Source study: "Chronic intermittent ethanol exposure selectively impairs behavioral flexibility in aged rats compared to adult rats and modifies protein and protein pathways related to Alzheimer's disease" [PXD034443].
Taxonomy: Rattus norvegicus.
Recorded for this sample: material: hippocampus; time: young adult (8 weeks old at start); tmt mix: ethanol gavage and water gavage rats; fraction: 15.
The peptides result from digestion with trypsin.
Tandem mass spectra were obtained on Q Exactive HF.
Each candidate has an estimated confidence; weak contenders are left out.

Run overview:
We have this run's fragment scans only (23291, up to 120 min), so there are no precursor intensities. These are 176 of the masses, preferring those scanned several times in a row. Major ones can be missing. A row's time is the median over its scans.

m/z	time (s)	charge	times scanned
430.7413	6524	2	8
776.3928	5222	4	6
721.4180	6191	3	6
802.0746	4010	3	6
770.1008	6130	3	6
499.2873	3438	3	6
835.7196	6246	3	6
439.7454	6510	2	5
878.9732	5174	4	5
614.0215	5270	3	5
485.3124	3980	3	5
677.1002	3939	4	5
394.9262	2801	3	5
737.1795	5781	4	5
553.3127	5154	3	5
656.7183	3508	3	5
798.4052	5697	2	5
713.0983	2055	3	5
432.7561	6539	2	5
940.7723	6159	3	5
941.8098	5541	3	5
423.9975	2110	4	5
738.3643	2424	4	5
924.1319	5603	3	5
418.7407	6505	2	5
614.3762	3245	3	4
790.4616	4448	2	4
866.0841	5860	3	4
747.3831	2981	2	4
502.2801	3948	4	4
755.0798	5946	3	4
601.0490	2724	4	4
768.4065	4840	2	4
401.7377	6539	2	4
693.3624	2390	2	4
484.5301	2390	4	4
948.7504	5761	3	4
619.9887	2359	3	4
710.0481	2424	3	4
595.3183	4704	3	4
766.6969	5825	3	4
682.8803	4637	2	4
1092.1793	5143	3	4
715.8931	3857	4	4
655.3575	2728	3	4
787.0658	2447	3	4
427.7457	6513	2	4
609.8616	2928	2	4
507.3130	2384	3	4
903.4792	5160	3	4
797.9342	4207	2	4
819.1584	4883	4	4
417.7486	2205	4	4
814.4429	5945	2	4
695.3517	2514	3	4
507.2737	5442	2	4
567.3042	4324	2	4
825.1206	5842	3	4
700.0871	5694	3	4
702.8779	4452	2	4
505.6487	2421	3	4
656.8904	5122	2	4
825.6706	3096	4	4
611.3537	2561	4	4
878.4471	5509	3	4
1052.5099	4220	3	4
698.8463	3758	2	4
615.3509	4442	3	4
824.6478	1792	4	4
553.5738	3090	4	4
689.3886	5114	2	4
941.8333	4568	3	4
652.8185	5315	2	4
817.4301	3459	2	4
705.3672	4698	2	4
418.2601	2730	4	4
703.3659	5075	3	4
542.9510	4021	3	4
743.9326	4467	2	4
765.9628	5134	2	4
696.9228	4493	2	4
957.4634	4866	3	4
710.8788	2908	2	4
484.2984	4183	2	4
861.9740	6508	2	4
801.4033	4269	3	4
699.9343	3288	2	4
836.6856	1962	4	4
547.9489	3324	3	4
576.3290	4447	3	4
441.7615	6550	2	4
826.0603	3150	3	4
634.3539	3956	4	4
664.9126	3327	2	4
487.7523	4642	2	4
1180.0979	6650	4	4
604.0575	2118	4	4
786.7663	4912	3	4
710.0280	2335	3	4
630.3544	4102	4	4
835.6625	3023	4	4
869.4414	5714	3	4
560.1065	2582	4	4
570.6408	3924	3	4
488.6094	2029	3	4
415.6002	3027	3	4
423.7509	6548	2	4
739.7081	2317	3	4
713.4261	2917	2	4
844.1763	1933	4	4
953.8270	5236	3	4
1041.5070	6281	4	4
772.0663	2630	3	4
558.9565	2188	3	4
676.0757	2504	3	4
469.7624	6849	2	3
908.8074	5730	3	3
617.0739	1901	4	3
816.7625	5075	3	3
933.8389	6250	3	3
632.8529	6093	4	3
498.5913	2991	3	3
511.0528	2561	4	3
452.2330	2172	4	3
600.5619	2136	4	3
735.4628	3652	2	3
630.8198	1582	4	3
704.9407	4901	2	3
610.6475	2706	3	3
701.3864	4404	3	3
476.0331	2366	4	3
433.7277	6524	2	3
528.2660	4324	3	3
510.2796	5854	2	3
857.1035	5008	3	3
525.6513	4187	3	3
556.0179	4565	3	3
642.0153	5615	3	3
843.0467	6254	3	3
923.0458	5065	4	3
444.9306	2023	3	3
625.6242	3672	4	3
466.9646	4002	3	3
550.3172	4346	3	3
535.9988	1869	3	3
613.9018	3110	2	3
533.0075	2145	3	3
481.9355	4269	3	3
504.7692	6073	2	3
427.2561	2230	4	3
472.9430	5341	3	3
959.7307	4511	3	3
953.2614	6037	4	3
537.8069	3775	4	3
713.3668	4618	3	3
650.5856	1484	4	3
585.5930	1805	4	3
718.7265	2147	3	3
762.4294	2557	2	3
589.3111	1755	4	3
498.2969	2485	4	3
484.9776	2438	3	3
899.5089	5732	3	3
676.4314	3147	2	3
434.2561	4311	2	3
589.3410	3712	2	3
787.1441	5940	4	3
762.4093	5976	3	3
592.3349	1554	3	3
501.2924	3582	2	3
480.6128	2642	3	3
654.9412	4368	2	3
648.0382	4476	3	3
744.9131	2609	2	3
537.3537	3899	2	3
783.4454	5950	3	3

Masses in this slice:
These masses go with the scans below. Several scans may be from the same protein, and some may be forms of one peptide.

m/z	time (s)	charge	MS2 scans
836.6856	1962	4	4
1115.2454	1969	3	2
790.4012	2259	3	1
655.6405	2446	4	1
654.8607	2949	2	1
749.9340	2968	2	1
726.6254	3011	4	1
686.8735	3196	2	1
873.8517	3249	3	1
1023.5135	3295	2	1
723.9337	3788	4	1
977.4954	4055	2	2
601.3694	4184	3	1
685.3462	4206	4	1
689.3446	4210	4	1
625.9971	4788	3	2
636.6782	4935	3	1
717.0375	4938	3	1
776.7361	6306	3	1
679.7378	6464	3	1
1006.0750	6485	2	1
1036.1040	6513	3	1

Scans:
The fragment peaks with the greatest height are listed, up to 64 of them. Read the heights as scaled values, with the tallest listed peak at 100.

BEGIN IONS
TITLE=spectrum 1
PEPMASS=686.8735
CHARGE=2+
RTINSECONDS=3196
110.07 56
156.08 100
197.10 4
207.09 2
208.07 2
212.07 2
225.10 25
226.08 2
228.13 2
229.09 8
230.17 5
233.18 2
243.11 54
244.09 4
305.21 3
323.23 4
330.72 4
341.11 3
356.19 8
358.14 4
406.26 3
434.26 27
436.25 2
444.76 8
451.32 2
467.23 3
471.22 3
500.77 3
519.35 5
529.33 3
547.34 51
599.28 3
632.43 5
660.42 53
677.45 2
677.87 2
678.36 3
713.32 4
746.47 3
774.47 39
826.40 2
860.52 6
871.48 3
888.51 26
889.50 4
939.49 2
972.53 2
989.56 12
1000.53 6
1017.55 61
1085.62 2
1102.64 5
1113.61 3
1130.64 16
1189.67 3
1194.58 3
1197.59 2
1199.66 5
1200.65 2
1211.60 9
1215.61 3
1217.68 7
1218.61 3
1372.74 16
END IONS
Fragment matches: imm(H) (110.07), y1 (156.08), y2-H2O (225.10), internal NE-H2O (226.08), internal IN (228.13), internal NN (229.09), y2 (243.11), internal NE (244.09), whole tag (305.21), y3 (356.19), internal NNE (358.14), a1 (406.26), b1 (434.26), y4-H2O (467.23), internal INNE (471.22), a2 (519.35), b2-H2O (529.33), b2 (547.34), y5 (599.28), a3 (632.43), b3 (660.42), prec-H2O++ (677.87), prec-NH3++ (678.36), y6 (713.32), a4 (746.47), b4 (774.47), y7 (826.40), a5 (860.52), b5-NH3 (871.48), b5 (888.51), y8 (939.49), a6 (989.56), b6-NH3 (1000.53), b6 (1017.55), a7 (1102.64), b7-NH3 (1113.61), b7 (1130.64), a8 (1189.67), b8-H2O (1199.66), b8-NH3 (1200.65), b8 (1217.68), prec (1372.74)
Assignment: (+304.21)-ELINNELSH (confidence 0.99)
Source protein: Protein S100-B (S100b, P04631)

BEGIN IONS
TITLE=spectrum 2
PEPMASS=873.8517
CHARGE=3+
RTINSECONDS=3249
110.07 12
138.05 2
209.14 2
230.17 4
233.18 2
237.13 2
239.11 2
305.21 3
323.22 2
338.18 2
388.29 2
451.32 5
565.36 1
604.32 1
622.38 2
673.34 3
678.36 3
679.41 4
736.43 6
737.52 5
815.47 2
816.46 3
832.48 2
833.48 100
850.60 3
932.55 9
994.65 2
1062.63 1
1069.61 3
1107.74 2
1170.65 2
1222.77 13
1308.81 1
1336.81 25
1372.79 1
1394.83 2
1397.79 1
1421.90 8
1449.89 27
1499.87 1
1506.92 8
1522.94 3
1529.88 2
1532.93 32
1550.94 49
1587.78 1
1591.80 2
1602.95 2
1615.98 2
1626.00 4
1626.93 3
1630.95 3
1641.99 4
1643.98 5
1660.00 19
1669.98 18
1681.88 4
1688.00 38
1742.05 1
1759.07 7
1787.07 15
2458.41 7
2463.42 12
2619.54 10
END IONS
Fragment matches: imm(H) (110.07), internal HV-CO (209.14), internal HV (237.13), internal TH (239.11), whole tag (305.21), internal THV (338.18), y1 (451.32), y2 (565.36), y3 (622.38), y4 (679.41), y5 (736.43), b1 (737.52), y6-NH3 (816.46), y6 (833.48), b2 (850.60), y7 (932.55), b4 (994.65), y8 (1069.61), b5 (1107.74), y9 (1170.65), b6 (1222.77), a7 (1308.81), b7 (1336.81), y11 (1397.79), a8 (1421.90), b8 (1449.89), a9 (1522.94), b9-H2O (1532.93), b9 (1550.94), a10 (1660.00), b10-H2O (1669.98), b10 (1688.00), a11 (1759.07), b11 (1787.07), prec (2619.54)
Assignment: (+304.21)-K(+304.21)IGSLDNITHVPGGGNK(+304.21) (confidence 0.99)
Source protein: Microtubule-associated protein tau (Mapt, P19332)

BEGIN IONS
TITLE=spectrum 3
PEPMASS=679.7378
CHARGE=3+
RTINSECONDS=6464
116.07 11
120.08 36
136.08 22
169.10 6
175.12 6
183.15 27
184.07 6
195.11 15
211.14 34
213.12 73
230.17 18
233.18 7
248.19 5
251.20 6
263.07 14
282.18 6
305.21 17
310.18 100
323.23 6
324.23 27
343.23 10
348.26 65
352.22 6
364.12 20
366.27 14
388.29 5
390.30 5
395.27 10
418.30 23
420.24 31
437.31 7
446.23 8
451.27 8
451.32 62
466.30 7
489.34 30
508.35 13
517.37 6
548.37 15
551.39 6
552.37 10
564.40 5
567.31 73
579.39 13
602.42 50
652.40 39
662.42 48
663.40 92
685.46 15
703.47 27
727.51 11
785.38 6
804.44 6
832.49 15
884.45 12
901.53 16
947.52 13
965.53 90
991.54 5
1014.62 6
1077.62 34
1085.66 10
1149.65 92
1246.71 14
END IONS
Fragment matches: y1 (116.07), y2-H2O (195.11), y2 (213.12), internal LAP (282.18), whole tag (305.21), y3 (310.18), internal PLL (324.23), internal TM(+15.99)D (364.12), a1 (390.30), internal LAPL (395.27), b1 (418.30), internal PLLL (437.31), b2 (489.34), internal PLLLA (508.35), internal PLLLAA (579.39), b3 (602.42), b4-H2O (685.46), b4 (703.47), b5-H2O (832.49), b6-CH4SO (901.53), b6-H2O (947.52), b6 (965.53), b7-CH4SO (1014.62), b8-CH4SO (1085.66), b8 (1149.65), b9 (1246.71)
Assignment: (+304.21)-IALTM(+15.99)DLAPLLLAAPPP (confidence 0.99)
Source protein: UPF0598 protein C8orf82 homolog (Q642A4)

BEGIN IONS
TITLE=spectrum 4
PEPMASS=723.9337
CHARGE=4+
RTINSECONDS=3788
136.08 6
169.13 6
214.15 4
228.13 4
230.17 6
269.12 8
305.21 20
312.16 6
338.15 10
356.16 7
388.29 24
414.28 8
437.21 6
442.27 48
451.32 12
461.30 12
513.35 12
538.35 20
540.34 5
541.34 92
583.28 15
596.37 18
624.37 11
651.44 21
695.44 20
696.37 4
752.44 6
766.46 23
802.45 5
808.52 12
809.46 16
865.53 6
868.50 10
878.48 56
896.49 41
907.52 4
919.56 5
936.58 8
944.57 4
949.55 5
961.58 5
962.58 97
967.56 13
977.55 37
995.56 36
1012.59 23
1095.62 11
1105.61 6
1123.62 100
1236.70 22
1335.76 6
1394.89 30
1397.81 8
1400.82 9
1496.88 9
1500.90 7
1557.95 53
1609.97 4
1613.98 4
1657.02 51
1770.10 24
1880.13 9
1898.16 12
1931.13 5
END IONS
Fragment matches: imm(Y) (136.08), internal VQ (228.13), internal PGGG (269.12), whole tag (305.21), internal PVD (312.16), internal PGGGS (356.16), a1 (414.28), b1 (442.27), y1 (451.32), a2 (513.35), y2 (538.35), b2 (541.34), internal YK(+304.21) (596.37), y3 (651.44), internal VYK(+304.21) (695.44), b5 (752.44), y4 (766.46), internal IVYK(+304.21) (808.52), b6 (809.46), y5 (865.53), a7 (868.50), b7-H2O (878.48), b7 (896.49), y6-H2O (944.57), y6 (962.58), a8 (967.56), b8-H2O (977.55), b8 (995.56), a9 (1095.62), b9-H2O (1105.61), b9 (1123.62), b10 (1236.70), b11 (1335.76), y7 (1394.89), y8 (1557.95), y9 (1657.02), y10 (1770.10), y11-H2O (1880.13), y11 (1898.16), b13 (1931.13)
Assignment: (+304.21)-HVPGGGSVQIVYK(+304.21)PVDLSK(+304.21) (confidence 0.99)
Source protein: a variant or close relative of Microtubule-associated protein tau (Mapt, P19332)

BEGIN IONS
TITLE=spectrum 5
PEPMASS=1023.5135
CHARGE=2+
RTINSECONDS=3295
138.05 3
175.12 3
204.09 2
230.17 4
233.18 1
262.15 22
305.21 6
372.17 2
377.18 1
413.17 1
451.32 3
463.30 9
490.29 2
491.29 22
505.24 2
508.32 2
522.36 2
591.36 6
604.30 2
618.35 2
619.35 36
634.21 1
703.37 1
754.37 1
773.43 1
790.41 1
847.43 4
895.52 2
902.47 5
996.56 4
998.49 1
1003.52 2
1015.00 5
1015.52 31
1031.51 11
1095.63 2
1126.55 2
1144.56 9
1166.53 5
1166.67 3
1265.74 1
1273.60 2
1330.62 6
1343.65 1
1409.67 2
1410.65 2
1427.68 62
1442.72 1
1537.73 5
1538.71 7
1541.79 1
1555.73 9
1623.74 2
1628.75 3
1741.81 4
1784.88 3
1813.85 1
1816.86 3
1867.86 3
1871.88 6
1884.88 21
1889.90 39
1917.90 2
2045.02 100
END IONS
Fragment matches: y1 (175.12), y2 (262.15), whole tag (305.21), y3 (377.18), internal PGEE (413.17), a1 (463.30), b1 (491.29), y4 (505.24), a2 (591.36), y5 (604.30), b2 (619.35), y6 (703.37), b4 (773.43), y7 (790.41), y8 (847.43), b5 (902.47), y10-NH3 (998.49), a6 (1003.52), prec-NH3++ (1015.00), y10 (1015.52), b6 (1031.51), y11-H2O (1126.55), y11 (1144.56), y12 (1273.60), y13 (1330.62), b10 (1343.65), y14-H2O (1409.67), y14-NH3 (1410.65), y14 (1427.68), b11 (1442.72), y15-H2O (1537.73), y15-NH3 (1538.71), b12 (1541.79), y15 (1555.73), b14 (1784.88)
Assignment: (+304.21)-WQPGEEPAGSVVQDSR (confidence 0.99)
Source protein: Ubiquitin carboxyl-terminal hydrolase (Uchl5, A6ICP4)

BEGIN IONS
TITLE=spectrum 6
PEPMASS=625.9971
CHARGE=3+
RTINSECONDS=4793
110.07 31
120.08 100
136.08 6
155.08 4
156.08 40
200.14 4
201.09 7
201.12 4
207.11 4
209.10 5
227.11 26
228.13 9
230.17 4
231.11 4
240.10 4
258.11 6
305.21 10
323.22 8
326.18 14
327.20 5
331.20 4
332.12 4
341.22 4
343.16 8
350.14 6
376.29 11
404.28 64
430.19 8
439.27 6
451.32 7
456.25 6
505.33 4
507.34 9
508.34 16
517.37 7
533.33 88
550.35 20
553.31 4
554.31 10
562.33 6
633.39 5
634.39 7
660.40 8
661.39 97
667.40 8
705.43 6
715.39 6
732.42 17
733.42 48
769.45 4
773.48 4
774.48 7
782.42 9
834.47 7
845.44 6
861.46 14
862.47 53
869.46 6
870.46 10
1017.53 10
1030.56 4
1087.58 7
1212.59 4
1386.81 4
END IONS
Fragment matches: imm(H) (110.07), imm(F) (120.08), y1 (156.08), internal LN-CO (200.14), internal AE (201.09), y2-H2O (209.10), y2 (227.11), internal LN (228.13), internal EQ-H2O (240.10), internal EQ (258.11), whole tag (305.21), y3 (326.18), internal NLV (327.20), internal FSD-H2O (332.12), internal LNL (341.22), internal DLN (343.16), internal FSD (350.14), a1 (376.29), b1 (404.28), internal SDLN (430.19), y4 (439.27), internal DLNL (456.25), a2 (505.33), b2 (533.33), y5 (553.31), a3 (633.39), b3 (661.39), b4-NH3 (715.39), b4 (732.42), b5 (861.46)
Assignment: (+304.21)-VEQAEFSDLNLVAH (confidence 0.99)
Source protein: Synapsin-1 (Syn1, P09951)

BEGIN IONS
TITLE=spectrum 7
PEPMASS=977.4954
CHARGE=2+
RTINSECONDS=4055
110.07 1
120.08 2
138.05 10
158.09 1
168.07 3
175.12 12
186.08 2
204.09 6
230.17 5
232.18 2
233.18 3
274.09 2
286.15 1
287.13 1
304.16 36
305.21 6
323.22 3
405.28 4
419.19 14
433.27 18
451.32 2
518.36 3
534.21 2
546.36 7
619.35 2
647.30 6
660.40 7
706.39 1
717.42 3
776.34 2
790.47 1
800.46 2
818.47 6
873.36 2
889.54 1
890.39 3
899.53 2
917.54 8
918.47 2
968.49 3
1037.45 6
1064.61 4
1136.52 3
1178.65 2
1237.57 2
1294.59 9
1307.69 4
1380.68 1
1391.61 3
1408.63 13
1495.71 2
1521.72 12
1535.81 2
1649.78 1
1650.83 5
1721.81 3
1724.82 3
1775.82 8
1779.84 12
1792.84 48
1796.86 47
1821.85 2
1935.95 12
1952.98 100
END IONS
Fragment matches: imm(F) (120.08), y1-NH3 (158.09), y1 (175.12), y2-H2O (286.15), y2-NH3 (287.13), y2 (304.16), whole tag (305.21), a1 (405.28), y3 (419.19), b1 (433.27), a2 (518.36), y4 (534.21), b2 (546.36), y5 (647.30), b3 (660.40), b4 (717.42), y6 (776.34), a5 (790.47), b5-H2O (800.46), b5 (818.47), y7-NH3 (873.36), a6 (889.54), y7 (890.39), b6-H2O (899.53), b6 (917.54), prec-H2O++ (968.49), y8 (1037.45), b7 (1064.61), y9 (1136.52), b8 (1178.65), y10 (1237.57), y11 (1294.59), b9 (1307.69), y12-NH3 (1391.61), y12 (1408.63), y13 (1521.72), b11 (1535.81), b12 (1650.83)
Assignment: (+304.21)-QINGTVFNEIDDER (confidence 0.99)
Source protein: Formin-like 2 (Fmnl2, A0ABK0LBX3)

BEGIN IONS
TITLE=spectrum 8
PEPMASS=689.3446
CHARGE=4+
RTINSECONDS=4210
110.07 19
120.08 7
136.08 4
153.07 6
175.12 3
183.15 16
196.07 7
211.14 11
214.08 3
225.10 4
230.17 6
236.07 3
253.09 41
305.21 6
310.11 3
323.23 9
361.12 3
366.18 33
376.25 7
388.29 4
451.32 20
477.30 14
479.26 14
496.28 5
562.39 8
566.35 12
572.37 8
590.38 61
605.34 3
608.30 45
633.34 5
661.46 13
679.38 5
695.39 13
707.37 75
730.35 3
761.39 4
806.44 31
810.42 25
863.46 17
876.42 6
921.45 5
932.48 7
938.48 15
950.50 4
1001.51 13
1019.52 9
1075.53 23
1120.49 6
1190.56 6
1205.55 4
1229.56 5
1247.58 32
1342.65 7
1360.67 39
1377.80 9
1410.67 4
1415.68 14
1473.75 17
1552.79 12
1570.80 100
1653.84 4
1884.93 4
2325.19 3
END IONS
Fragment matches: imm(H) (110.07), internal PL-CO (183.15), internal PL (211.14), a2 (225.10), b2 (253.09), whole tag (305.21), internal GDH (310.11), b3 (366.18), y1 (451.32), b4 (479.26), internal PLIGD (496.28), y2 (566.35), b5 (608.30), internal PLIGDH (633.34), a6 (679.38), y3 (695.39), b6 (707.37), b7 (806.44), y4 (810.42), b8 (863.46), y5-NH3 (921.45), b9-H2O (932.48), y5 (938.48), b9 (950.50), b10-H2O (1019.52), y6 (1075.53), y7 (1190.56), y8-H2O (1229.56), y8 (1247.58), y9-H2O (1342.65), y9 (1360.67), y10 (1473.75), y11-H2O (1552.79), y11 (1570.80), y12-CH4SO (1653.84), y15-CH4SO (1884.93), y19-CH4SO (2325.19)
Assignment: DHIIEVVGSSM(+15.99)PLIGDHQDEDK(+304.21) (confidence 0.90); alternatively DHIIEVVGSSMP(+15.99)LIGDHQDEDK(+304.21) (confidence 0.05)
The doubt is over which residue is modified.
Source protein: Synapsin-1 (Syn1, P09951)

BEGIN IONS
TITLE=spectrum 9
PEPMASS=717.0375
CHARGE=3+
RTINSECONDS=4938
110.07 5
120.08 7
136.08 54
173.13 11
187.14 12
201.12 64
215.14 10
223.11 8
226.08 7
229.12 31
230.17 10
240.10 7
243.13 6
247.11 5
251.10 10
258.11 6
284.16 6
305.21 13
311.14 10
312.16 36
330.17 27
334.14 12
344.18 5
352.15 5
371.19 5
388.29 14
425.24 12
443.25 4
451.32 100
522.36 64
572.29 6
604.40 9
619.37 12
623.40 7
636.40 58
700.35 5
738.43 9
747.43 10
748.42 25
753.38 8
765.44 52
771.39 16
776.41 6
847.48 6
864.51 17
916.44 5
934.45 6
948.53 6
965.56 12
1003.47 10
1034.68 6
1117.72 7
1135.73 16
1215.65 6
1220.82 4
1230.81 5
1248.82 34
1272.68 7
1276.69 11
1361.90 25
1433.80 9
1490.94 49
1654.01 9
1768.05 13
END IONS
Fragment matches: imm(Y) (136.08), internal LT-CO (187.14), a2 (201.12), internal LT (215.14), b2 (229.12), internal EQ-H2O (240.10), internal LE (243.13), internal EQ (258.11), whole tag (305.21), b3-H2O (312.16), b3 (330.17), internal SYT-H2O (334.14), internal TLE (344.18), internal SYT (352.15), internal LEQ (371.19), b4-H2O (425.24), b4 (443.25), y1 (451.32), y2 (522.36), b5 (572.29), y3-NH3 (619.37), y3 (636.40), b6 (700.35), y4-H2O (747.43), y4-NH3 (748.42), b7-H2O (753.38), y4 (765.44), b7 (771.39), y5-NH3 (847.48), y5 (864.51), b8-H2O (916.44), b8 (934.45), y6-NH3 (948.53), y6 (965.56), b9-H2O (1003.47), y8 (1215.65)
Assignment: DLTLEQAYSYTVENAK(+304.21) (confidence 0.99)
Source protein: Tryptophan--tRNA ligase, cytoplasmic (Wars1, Q6P7B0)

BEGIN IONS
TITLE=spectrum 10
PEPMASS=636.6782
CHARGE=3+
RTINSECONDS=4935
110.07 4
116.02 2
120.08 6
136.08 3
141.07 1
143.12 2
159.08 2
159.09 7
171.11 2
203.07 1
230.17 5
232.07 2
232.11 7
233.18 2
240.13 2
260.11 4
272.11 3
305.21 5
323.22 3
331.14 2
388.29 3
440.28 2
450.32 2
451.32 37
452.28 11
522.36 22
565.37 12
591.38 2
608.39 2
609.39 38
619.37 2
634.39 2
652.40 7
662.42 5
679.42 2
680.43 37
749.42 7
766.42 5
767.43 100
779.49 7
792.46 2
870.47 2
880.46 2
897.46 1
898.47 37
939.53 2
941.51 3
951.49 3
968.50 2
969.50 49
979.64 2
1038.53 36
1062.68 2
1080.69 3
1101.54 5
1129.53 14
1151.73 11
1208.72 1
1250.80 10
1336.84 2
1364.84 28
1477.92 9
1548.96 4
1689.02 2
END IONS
Fragment matches: imm(F) (120.08), internal AS-H2O (141.07), internal VA-CO (143.12), internal AS (159.08), internal VA (171.11), internal SD (203.07), internal AC(+57.02) (232.07), internal C(+57.02)V-CO (232.11), internal C(+57.02)V (260.11), whole tag (305.21), internal AC(+57.02)V (331.14), y1 (451.32), b1 (452.28), y2 (522.36), b2 (565.37), y3-H2O (591.38), y3 (609.39), b3-H2O (634.39), b3 (652.40), y4-H2O (662.42), y4 (680.43), b4-H2O (749.42), b4 (767.43), y5 (779.49), a5 (870.47), b5-H2O (880.46), b5 (898.47), y6 (939.53), a6 (941.51), b6-H2O (951.49), b6 (969.50), a7 (1101.54), b7 (1129.53)
Assignment: (+304.21)-FLSDMAC(+57.02)VASAK(+304.21) (confidence 0.99)
Source protein: FERM and PDZ domain-containing protein 4 (Frmpd4, A0A8I6ALA6)

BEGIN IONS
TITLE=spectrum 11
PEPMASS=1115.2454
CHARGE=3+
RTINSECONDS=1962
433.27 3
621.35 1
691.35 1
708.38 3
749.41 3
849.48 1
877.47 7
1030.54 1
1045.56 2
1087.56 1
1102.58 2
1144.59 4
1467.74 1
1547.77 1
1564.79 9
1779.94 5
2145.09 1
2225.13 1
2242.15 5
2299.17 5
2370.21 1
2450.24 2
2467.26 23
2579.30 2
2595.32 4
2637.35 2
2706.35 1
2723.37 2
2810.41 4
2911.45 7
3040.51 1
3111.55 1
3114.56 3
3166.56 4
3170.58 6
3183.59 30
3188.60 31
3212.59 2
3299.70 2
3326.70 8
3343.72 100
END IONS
Fragment matches: b1 (433.27), b3 (621.35), y7-NH3 (691.35), y7 (708.38), b4 (749.41), a5 (849.48), b5 (877.47), y10 (1030.54), b7 (1045.56), y11 (1087.56), b8 (1102.58), y12 (1144.59), y15 (1467.74), y16-NH3 (1547.77), y16 (1564.79), b14 (1779.94), y21 (2145.09), y22-NH3 (2225.13), y22 (2242.15), y23 (2299.17), y24 (2370.21), y25-NH3 (2450.24), y25 (2467.26), y26 (2595.32), y27-NH3 (2706.35), y27 (2723.37), y28 (2810.41), y29 (2911.45), prec (3343.72)
Assignment: (+304.21)-QTSQQPAGPPAQQRPPPQ(+0.98)GGPPQPGPGPQR (confidence 0.95)
Source protein: Synapsin-1 (Syn1, P09951)

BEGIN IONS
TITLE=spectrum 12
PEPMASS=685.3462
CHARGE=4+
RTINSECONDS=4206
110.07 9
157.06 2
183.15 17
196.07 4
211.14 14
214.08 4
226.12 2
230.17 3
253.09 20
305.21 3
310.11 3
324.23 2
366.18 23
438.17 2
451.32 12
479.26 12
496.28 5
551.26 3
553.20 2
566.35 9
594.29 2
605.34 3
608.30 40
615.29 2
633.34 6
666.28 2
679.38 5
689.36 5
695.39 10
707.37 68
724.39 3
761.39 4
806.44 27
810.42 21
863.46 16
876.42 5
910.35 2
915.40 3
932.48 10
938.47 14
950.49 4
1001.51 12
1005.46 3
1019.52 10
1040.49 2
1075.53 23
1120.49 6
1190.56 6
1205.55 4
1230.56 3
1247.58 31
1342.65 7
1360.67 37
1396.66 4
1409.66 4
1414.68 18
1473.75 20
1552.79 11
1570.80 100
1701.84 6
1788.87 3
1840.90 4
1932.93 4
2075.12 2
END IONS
Compared with scan 8, this peptide measures about 15.99 Da lighter. The peaks in common include scan 8's y4, y5, y6, y7, y8, y9, y10 and y11.
Fragment matches: imm(H) (110.07), internal PL-CO (183.15), internal PL (211.14), b2 (253.09), whole tag (305.21), internal GDH (310.11), internal PLI (324.23), b3 (366.18), internal GDHQ (438.17), y1 (451.32), b4 (479.26), internal PLIGD (496.28), y2 (566.35), b5 (608.30), y8-H2O++ (615.29), internal PLIGDH (633.34), a6 (679.38), b6-H2O (689.36), y3 (695.39), b6 (707.37), b7 (806.44), y4 (810.42), b8 (863.46), b9-H2O (932.48), y5 (938.47), b9 (950.49), b10-H2O (1019.52), y6 (1075.53), y7 (1190.56), y8-NH3 (1230.56), y8 (1247.58), y9-H2O (1342.65), y9 (1360.67), y10 (1473.75), y11-H2O (1552.79), y11 (1570.80), y12 (1701.84), y13 (1788.87), y15 (1932.93)
Assignment: DHIIEVVGSSMPLIGDHQDEDK(+304.21) (confidence 0.98)
Source protein: Synapsin-1 (Syn1, P09951)

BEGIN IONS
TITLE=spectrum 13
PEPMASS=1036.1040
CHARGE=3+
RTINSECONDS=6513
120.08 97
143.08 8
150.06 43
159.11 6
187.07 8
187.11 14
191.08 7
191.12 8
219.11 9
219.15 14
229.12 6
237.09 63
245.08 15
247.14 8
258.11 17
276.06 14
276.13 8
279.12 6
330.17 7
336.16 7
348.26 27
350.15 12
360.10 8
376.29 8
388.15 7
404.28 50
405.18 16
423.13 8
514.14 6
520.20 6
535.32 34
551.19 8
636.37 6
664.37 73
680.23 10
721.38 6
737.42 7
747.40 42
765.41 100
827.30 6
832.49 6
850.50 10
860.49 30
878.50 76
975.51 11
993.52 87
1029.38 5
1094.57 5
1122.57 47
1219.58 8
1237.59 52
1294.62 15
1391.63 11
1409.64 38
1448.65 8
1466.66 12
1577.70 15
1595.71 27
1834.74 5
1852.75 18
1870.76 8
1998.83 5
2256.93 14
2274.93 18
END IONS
Fragment matches: imm(F) (120.08), y1 (150.06), internal VS-CO (159.11), internal GE (187.07), internal VS (187.11), internal AF-CO (191.12), internal AF (219.11), internal FV-CO (219.15), internal LD (229.12), y2 (237.09), internal DE (245.08), internal FV (247.14), internal QE (258.11), internal C(+57.02)D (276.06), internal FQ (276.13), internal FM (279.12), internal TLD (330.17), y3 (336.16), internal FMA (350.15), internal DED (360.10), a1 (376.29), b1 (404.28), internal FQE (405.18), internal C(+57.02)DF (423.13), internal DFQE (520.20), b2 (535.32), internal C(+57.02)DFQ (551.19), a3 (636.37), b3 (664.37), a4 (737.42), b4-H2O (747.40), b4 (765.41), a5 (850.50), b5-H2O (860.49), b5 (878.50), b6-H2O (975.51), b6 (993.52), a7 (1094.57), b7 (1122.57), b8-H2O (1219.58), b8 (1237.59), b9 (1294.62), b10-H2O (1391.63), b10 (1409.64), b11-H2O (1448.65), b11 (1466.66), b12-H2O (1577.70), b12 (1595.71), b14-H2O (1852.75), b14 (1870.76), b17-H2O (2256.93), b17 (2274.93)
Assignment: (+304.21)-VMETLDEDGDGEC(+57.02)DFQEFMAFVSM (confidence 0.99)
Source protein: Protein S100-B (S100b, P04631)

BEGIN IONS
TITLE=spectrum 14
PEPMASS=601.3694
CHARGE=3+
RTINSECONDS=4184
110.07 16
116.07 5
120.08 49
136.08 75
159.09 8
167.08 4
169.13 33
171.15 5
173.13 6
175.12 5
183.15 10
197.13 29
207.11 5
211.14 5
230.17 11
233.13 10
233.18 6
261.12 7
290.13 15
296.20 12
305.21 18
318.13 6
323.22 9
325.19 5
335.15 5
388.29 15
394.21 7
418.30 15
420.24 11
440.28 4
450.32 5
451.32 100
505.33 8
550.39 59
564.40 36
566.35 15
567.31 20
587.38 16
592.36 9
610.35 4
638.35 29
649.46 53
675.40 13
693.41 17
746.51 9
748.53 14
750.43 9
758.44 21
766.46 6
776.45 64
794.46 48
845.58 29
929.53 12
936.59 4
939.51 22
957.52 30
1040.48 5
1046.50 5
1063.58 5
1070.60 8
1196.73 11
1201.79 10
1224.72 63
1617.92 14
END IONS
Fragment matches: imm(Y) (136.08), internal PV-CO (169.13), internal PV (197.13), internal YP-CO (233.13), internal YP (261.12), internal STT (290.13), internal PVV (296.20), whole tag (305.21), b1 (418.30), y1 (451.32), b2 (505.33), y2 (550.39), b3 (592.36), y3 (649.46), b4-H2O (675.40), b4 (693.41), y4 (748.53), a5 (766.46), b5-H2O (776.45), b5 (794.46), y5 (845.58), a6 (929.53), b6-H2O (939.51), b6 (957.52)
Assignment: (+304.21)-LSSTTYPVVVK(+304.21) (confidence 0.99)
Source protein: Synapsin-1 (Syn1, P09951)

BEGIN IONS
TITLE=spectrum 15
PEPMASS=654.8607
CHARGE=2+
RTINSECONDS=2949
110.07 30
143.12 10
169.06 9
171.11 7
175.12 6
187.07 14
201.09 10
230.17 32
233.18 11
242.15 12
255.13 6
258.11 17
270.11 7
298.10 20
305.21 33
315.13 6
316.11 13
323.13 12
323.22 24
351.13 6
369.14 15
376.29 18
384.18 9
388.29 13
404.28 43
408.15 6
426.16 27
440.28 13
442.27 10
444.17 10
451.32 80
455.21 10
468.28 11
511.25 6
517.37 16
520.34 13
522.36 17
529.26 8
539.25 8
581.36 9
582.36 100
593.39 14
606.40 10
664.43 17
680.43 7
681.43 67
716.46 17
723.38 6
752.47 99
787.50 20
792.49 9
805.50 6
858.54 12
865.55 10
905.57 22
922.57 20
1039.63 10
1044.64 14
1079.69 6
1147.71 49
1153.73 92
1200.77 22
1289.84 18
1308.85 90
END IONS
Fragment matches: b2-H2O (169.06), b2 (187.07), internal AGI (242.15), internal GEA (258.11), b3-H2O (298.10), whole tag (305.21), internal GEAG (315.13), b3 (316.11), b4-H2O (369.14), b5-H2O (426.16), b5 (444.17), y1 (451.32), b6-H2O (539.25), y2 (582.36), y3 (681.43), y4 (752.47), y5 (865.55), y6 (922.57)
Assignment: EGEAGIAVMK(+304.21) (confidence 0.99)
Source protein: Enoyl-CoA delta isomerase 1, mitochondrial (Eci1, P23965)

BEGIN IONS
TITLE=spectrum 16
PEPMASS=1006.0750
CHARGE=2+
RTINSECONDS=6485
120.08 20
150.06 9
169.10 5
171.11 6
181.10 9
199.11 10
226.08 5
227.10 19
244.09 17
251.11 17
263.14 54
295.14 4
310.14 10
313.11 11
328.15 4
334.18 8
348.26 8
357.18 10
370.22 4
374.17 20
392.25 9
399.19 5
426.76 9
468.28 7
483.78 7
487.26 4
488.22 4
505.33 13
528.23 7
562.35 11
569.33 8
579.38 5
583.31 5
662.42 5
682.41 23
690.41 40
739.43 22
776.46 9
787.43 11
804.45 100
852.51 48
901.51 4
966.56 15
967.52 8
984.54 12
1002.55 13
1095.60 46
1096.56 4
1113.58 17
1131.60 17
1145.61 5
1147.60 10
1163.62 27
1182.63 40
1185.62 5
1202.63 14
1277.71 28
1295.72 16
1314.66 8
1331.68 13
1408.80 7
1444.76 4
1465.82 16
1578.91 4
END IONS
Fragment matches: imm(F) (120.08), y2 (263.14), y3 (334.18), internal LNE (357.18), b1 (468.28), b2 (569.33), b3 (682.41), b4 (739.43), b5 (852.51), b6 (966.56), b7 (1095.60), b8 (1182.63), b9-H2O (1277.71), b9 (1295.72), b10 (1408.80), b11 (1465.82), b12 (1578.91)
Assignment: (+304.21)-YTIGLNESLLGIVAPF (confidence 0.99)
Source protein: Enoyl-CoA delta isomerase 1, mitochondrial (Eci1, P23965)

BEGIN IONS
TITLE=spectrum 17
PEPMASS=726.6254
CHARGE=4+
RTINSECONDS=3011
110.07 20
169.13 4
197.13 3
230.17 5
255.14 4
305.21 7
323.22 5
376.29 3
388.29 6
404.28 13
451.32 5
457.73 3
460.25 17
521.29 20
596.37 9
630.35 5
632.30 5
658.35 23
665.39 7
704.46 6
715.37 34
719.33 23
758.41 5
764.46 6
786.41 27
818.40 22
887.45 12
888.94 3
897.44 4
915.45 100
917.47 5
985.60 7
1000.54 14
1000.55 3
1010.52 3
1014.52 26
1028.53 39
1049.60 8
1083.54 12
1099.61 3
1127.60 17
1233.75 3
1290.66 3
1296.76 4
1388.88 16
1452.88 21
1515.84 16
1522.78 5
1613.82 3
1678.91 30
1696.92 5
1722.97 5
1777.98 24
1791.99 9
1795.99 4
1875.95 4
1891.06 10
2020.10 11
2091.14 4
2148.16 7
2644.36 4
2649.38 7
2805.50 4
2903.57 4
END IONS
Fragment matches: imm(H) (110.07), internal PV-CO (169.13), internal PV (197.13), y2-NH3 (255.14), whole tag (305.21), y4 (460.25), b2 (521.29), internal YK(+304.21) (596.37), a3 (630.35), y6 (632.30), b3 (658.35), b4 (715.37), y7 (719.33), a5 (758.41), b5 (786.41), y8 (818.40), a6 (887.45), y13++ (888.94), b6-H2O (897.44), b6 (915.45), y9 (917.47), a7 (1000.54), b7-H2O (1010.52), y10 (1014.52), b7 (1028.53), y11-H3PO4 (1083.54), a8 (1099.61), b8 (1127.60), b9 (1290.66), y12-H3PO4 (1515.84), y12 (1613.82), y13-H3PO4 (1678.91), b10 (1722.97), y14-H3PO4 (1777.98), b11-H3PO4 (1791.99), y14 (1875.95), y15-H3PO4 (1891.06), y16-H3PO4 (2020.10), y17-H3PO4 (2091.14), y18-H3PO4 (2148.16)
Assignment: (+304.21)-TDHGAEIVYK(+304.21)S(+79.97)PVVSGDTSPR (confidence 0.99)
Source protein: Microtubule-associated protein tau (Mapt, P19332)

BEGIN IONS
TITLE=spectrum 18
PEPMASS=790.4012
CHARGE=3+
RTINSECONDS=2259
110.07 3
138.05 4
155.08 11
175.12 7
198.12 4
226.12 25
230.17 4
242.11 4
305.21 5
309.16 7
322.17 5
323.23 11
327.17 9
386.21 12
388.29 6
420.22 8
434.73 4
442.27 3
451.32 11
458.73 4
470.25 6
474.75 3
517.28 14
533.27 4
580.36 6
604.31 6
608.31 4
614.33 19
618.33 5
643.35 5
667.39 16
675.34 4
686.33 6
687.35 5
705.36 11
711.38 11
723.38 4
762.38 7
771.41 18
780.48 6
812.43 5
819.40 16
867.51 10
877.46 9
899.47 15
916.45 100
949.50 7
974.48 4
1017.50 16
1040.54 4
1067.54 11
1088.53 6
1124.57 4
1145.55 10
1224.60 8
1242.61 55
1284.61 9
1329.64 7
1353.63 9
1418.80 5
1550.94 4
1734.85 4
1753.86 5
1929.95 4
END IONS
Fragment matches: imm(H) (110.07), whole tag (305.21), b4++ (386.21), b5++ (434.73), b1 (442.27), y1 (451.32), b6++ (470.25), y2 (580.36), b3 (643.35), y3 (667.39), b10++ (686.33), b4 (771.41), y4 (780.48), y5 (867.51), b9 (1284.61), b10-H2O (1353.63)
Assignment: (+304.21)-HSNQPAETDSMSLSEK(+304.21) (confidence 0.99)
Source protein: Zc3hc1 protein (Zc3hc1, B2RYM6)

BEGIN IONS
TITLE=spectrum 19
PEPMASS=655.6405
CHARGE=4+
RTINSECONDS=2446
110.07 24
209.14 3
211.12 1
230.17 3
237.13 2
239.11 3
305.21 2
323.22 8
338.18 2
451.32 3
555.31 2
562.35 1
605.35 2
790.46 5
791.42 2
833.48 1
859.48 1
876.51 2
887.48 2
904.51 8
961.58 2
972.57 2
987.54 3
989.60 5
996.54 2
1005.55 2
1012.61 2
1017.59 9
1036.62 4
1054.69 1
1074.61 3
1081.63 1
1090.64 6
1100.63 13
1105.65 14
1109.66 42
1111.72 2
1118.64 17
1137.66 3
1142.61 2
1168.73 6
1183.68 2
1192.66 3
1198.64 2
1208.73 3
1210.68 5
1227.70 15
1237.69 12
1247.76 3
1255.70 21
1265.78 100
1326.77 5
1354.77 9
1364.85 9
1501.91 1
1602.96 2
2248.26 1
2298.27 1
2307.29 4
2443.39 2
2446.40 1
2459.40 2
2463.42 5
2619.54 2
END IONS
Fragment matches: imm(H) (110.07), internal HV-CO (209.14), internal TH-CO (211.12), internal HV (237.13), internal TH (239.11), whole tag (305.21), internal THV (338.18), y1 (451.32), b3 (562.35), b5 (790.46), a6 (876.51), b6-NH3 (887.48), b6 (904.51), a7 (989.60), b7 (1017.59), y4 (1054.69), a8 (1090.64), b8-H2O (1100.63), y5 (1111.72), b8 (1118.64), y6 (1168.73), a9 (1227.70), b9-H2O (1237.69), b9 (1255.70), y7 (1265.78), a10 (1326.77), b10 (1354.77), y8 (1364.85), y9 (1501.91), y10 (1602.96), prec (2619.54)
Assignment: (+304.21)-IGSLDNITHVPGGGNK(+304.21)K(+304.21) (confidence 0.99)
Source protein: Microtubule-associated protein tau (Mapt, P19332)

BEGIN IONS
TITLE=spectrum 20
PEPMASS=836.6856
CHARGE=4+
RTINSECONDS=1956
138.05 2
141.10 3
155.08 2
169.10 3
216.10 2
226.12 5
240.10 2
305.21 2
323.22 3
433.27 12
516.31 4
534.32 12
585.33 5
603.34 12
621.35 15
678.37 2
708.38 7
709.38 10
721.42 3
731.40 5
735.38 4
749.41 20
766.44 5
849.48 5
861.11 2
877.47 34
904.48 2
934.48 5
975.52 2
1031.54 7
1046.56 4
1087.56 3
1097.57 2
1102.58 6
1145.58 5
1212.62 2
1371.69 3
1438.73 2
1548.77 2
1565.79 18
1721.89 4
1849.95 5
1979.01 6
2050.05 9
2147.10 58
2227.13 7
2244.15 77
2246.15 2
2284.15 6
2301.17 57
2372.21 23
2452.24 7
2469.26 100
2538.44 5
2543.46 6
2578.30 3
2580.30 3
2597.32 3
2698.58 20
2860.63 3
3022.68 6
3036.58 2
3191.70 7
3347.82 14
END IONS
The same neutral mass as scan 11, in a different charge state and at about the same time. A modification may sit on another residue here, which would move the fragments between the two sites. Shared peaks include scan 11's b1, b3, b4, b5, b8 and y7.
Fragment matches: internal PAG (226.12), whole tag (305.21), b1 (433.27), b2-H2O (516.31), b2 (534.32), b3-H2O (603.34), b3 (621.35), internal PPAQQR (678.37), y7 (708.38), a4 (721.42), b4-H2O (731.40), b4 (749.41), a5 (849.48), b5 (877.47), b8 (1102.58), y26-NH3 (2578.30)
Assignment: (+304.21)-QTSQQPAGPPAQQRPPPQGGPPQ(+0.98)PGPGPQR (confidence 0.85)
Source protein: Synapsin-1 (Syn1, P09951)

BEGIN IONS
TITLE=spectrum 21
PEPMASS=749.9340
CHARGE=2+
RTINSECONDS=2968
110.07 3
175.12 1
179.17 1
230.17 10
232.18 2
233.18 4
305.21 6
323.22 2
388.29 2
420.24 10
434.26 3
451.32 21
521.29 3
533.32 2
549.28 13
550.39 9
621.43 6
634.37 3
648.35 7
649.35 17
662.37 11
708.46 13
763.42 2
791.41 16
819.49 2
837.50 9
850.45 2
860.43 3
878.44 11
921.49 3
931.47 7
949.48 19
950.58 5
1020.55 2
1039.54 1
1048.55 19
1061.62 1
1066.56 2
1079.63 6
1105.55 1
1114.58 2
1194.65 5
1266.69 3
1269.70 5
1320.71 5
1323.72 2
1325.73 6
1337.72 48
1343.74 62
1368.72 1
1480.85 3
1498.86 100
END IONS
Fragment matches: whole tag (305.21), b1 (420.24), y1 (451.32), a2 (521.29), b2 (549.28), y2 (550.39), y3 (621.43), a3 (634.37), b3 (662.37), y4 (708.46), a4 (763.42), b4 (791.41), y5-H2O (819.49), y5 (837.50), a5 (850.45), b5-H2O (860.43), b5 (878.44), a6 (921.49), b6-H2O (931.47), b6 (949.48), y6 (950.58), a7 (1020.55), b7 (1048.55), y7-H2O (1061.62), y7 (1079.63), prec (1498.86)
Assignment: (+304.21)-DEIESAVK(+304.21) (confidence 0.99)
Source protein: Tryptophan--tRNA ligase, cytoplasmic (Wars1, Q6P7B0)

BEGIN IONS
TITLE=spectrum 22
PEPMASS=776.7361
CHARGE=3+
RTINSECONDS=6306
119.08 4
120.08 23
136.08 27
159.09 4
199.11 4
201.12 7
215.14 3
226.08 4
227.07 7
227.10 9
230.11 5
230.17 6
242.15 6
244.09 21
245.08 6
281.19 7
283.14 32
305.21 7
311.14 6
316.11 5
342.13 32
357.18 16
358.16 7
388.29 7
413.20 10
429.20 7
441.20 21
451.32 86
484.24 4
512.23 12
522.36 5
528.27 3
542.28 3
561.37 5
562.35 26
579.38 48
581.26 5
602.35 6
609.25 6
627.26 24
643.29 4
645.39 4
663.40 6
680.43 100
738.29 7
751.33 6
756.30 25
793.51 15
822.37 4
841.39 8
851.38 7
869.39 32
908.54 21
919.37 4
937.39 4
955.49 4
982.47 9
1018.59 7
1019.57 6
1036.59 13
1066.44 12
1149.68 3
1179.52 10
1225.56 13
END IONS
Fragment matches: imm(F) (120.08), imm(Y) (136.08), internal PE-CO (199.11), internal IT (215.14), internal ED-H2O (227.07), internal PE (227.10), internal TQ (230.11), internal IQ (242.15), internal QD (244.09), internal ED (245.08), a2 (283.14), whole tag (305.21), b2 (311.14), internal ADE (316.11), internal PED (342.13), internal IQD (357.18), internal DEL (358.16), internal ADEL (429.20), internal PEDV (441.20), y1 (451.32), internal PEDVA (512.23), y2-H2O (561.37), y2-NH3 (562.35), y2 (579.38), internal PEDVAD (627.26), y3-NH3 (663.40), y3 (680.43), b6 (751.33), y4 (793.51), b7 (822.37), y5 (908.54), b8 (937.39), y6-H2O (1018.59), y6-NH3 (1019.57), y6 (1036.59), b9 (1066.44), y7 (1149.68), b10 (1179.52)
Assignment: FYPEDVADELIQDITQK(+304.21) (confidence 0.99)
Source protein: Ezrin (Ezr, P31977)

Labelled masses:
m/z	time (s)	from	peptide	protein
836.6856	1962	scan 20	(+304.21)-QTSQQPAGPPAQQRPPPQGGPPQ(+0.98)PGPGPQR	Syn1
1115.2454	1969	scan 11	(+304.21)-QTSQQPAGPPAQQRPPPQ(+0.98)GGPPQPGPGPQR	Syn1
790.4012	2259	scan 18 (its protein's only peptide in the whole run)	(+304.21)-HSNQPAETDSMSLSEK(+304.21)	Zc3hc1 (rests on one peptide)
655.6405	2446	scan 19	(+304.21)-IGSLDNITHVPGGGNK(+304.21)K(+304.21)	Mapt
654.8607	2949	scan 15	EGEAGIAVMK(+304.21)	Eci1
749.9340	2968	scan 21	(+304.21)-DEIESAVK(+304.21)	Wars1
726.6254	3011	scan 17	(+304.21)-TDHGAEIVYK(+304.21)S(+79.97)PVVSGDTSPR	Mapt
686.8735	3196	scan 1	(+304.21)-ELINNELSH	S100b
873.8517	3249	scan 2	(+304.21)-K(+304.21)IGSLDNITHVPGGGNK(+304.21)	Mapt
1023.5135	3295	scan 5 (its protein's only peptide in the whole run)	(+304.21)-WQPGEEPAGSVVQDSR	Uchl5 (rests on one peptide)
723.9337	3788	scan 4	(+304.21)-HVPGGGSVQIVYK(+304.21)PVDLSK(+304.21)	a variant or close relative of Mapt
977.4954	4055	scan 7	(+304.21)-QINGTVFNEIDDER	Fmnl2
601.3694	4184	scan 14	(+304.21)-LSSTTYPVVVK(+304.21)	Syn1
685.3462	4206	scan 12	DHIIEVVGSSMPLIGDHQDEDK(+304.21)	Syn1
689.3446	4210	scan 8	DHIIEVVGSSM(+15.99)PLIGDHQDEDK(+304.21) (site uncertain)	Syn1
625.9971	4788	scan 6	(+304.21)-VEQAEFSDLNLVAH	Syn1
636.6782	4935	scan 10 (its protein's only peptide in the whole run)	(+304.21)-FLSDMAC(+57.02)VASAK(+304.21)	Frmpd4 (rests on one peptide)
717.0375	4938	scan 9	DLTLEQAYSYTVENAK(+304.21)	Wars1
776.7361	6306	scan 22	FYPEDVADELIQDITQK(+304.21)	Ezr
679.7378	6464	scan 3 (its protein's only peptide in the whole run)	(+304.21)-IALTM(+15.99)DLAPLLLAAPPP	UPF0598 protein C8orf82 homolog (Q642A4) (rests on one peptide)
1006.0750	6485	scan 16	(+304.21)-YTIGLNESLLGIVAPF	Eci1
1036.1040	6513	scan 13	(+304.21)-VMETLDEDGDGEC(+57.02)DFQEFMAFVSM	S100b

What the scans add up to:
- Scans 1 and 13: 2 peptides of Protein S100-B (S100b, P04631). These scans cover residues 35-43 and 57-80 of its 92 residues.
- Scans 2, 4, 17 and 19: 4 peptides of Microtubule-associated protein tau (Mapt, P19332) or of its close relatives.
- Scans 6, 8, 11, 12, 14 and 20: 4 peptides of Synapsin-1 (Syn1, P09951). These scans cover residues 143-156, 259-269, 382-403 and 445-474 of its 704 residues.
- Scans 9 and 21: 2 peptides of Tryptophan--tRNA ligase, cytoplasmic (Wars1, Q6P7B0). These scans cover residues 38-45 and 209-224 of its 481 residues.
- Scans 15 and 16: 2 peptides of Enoyl-CoA delta isomerase 1, mitochondrial (Eci1, P23965). These scans cover residues 39-48 and 159-174 of its 289 residues.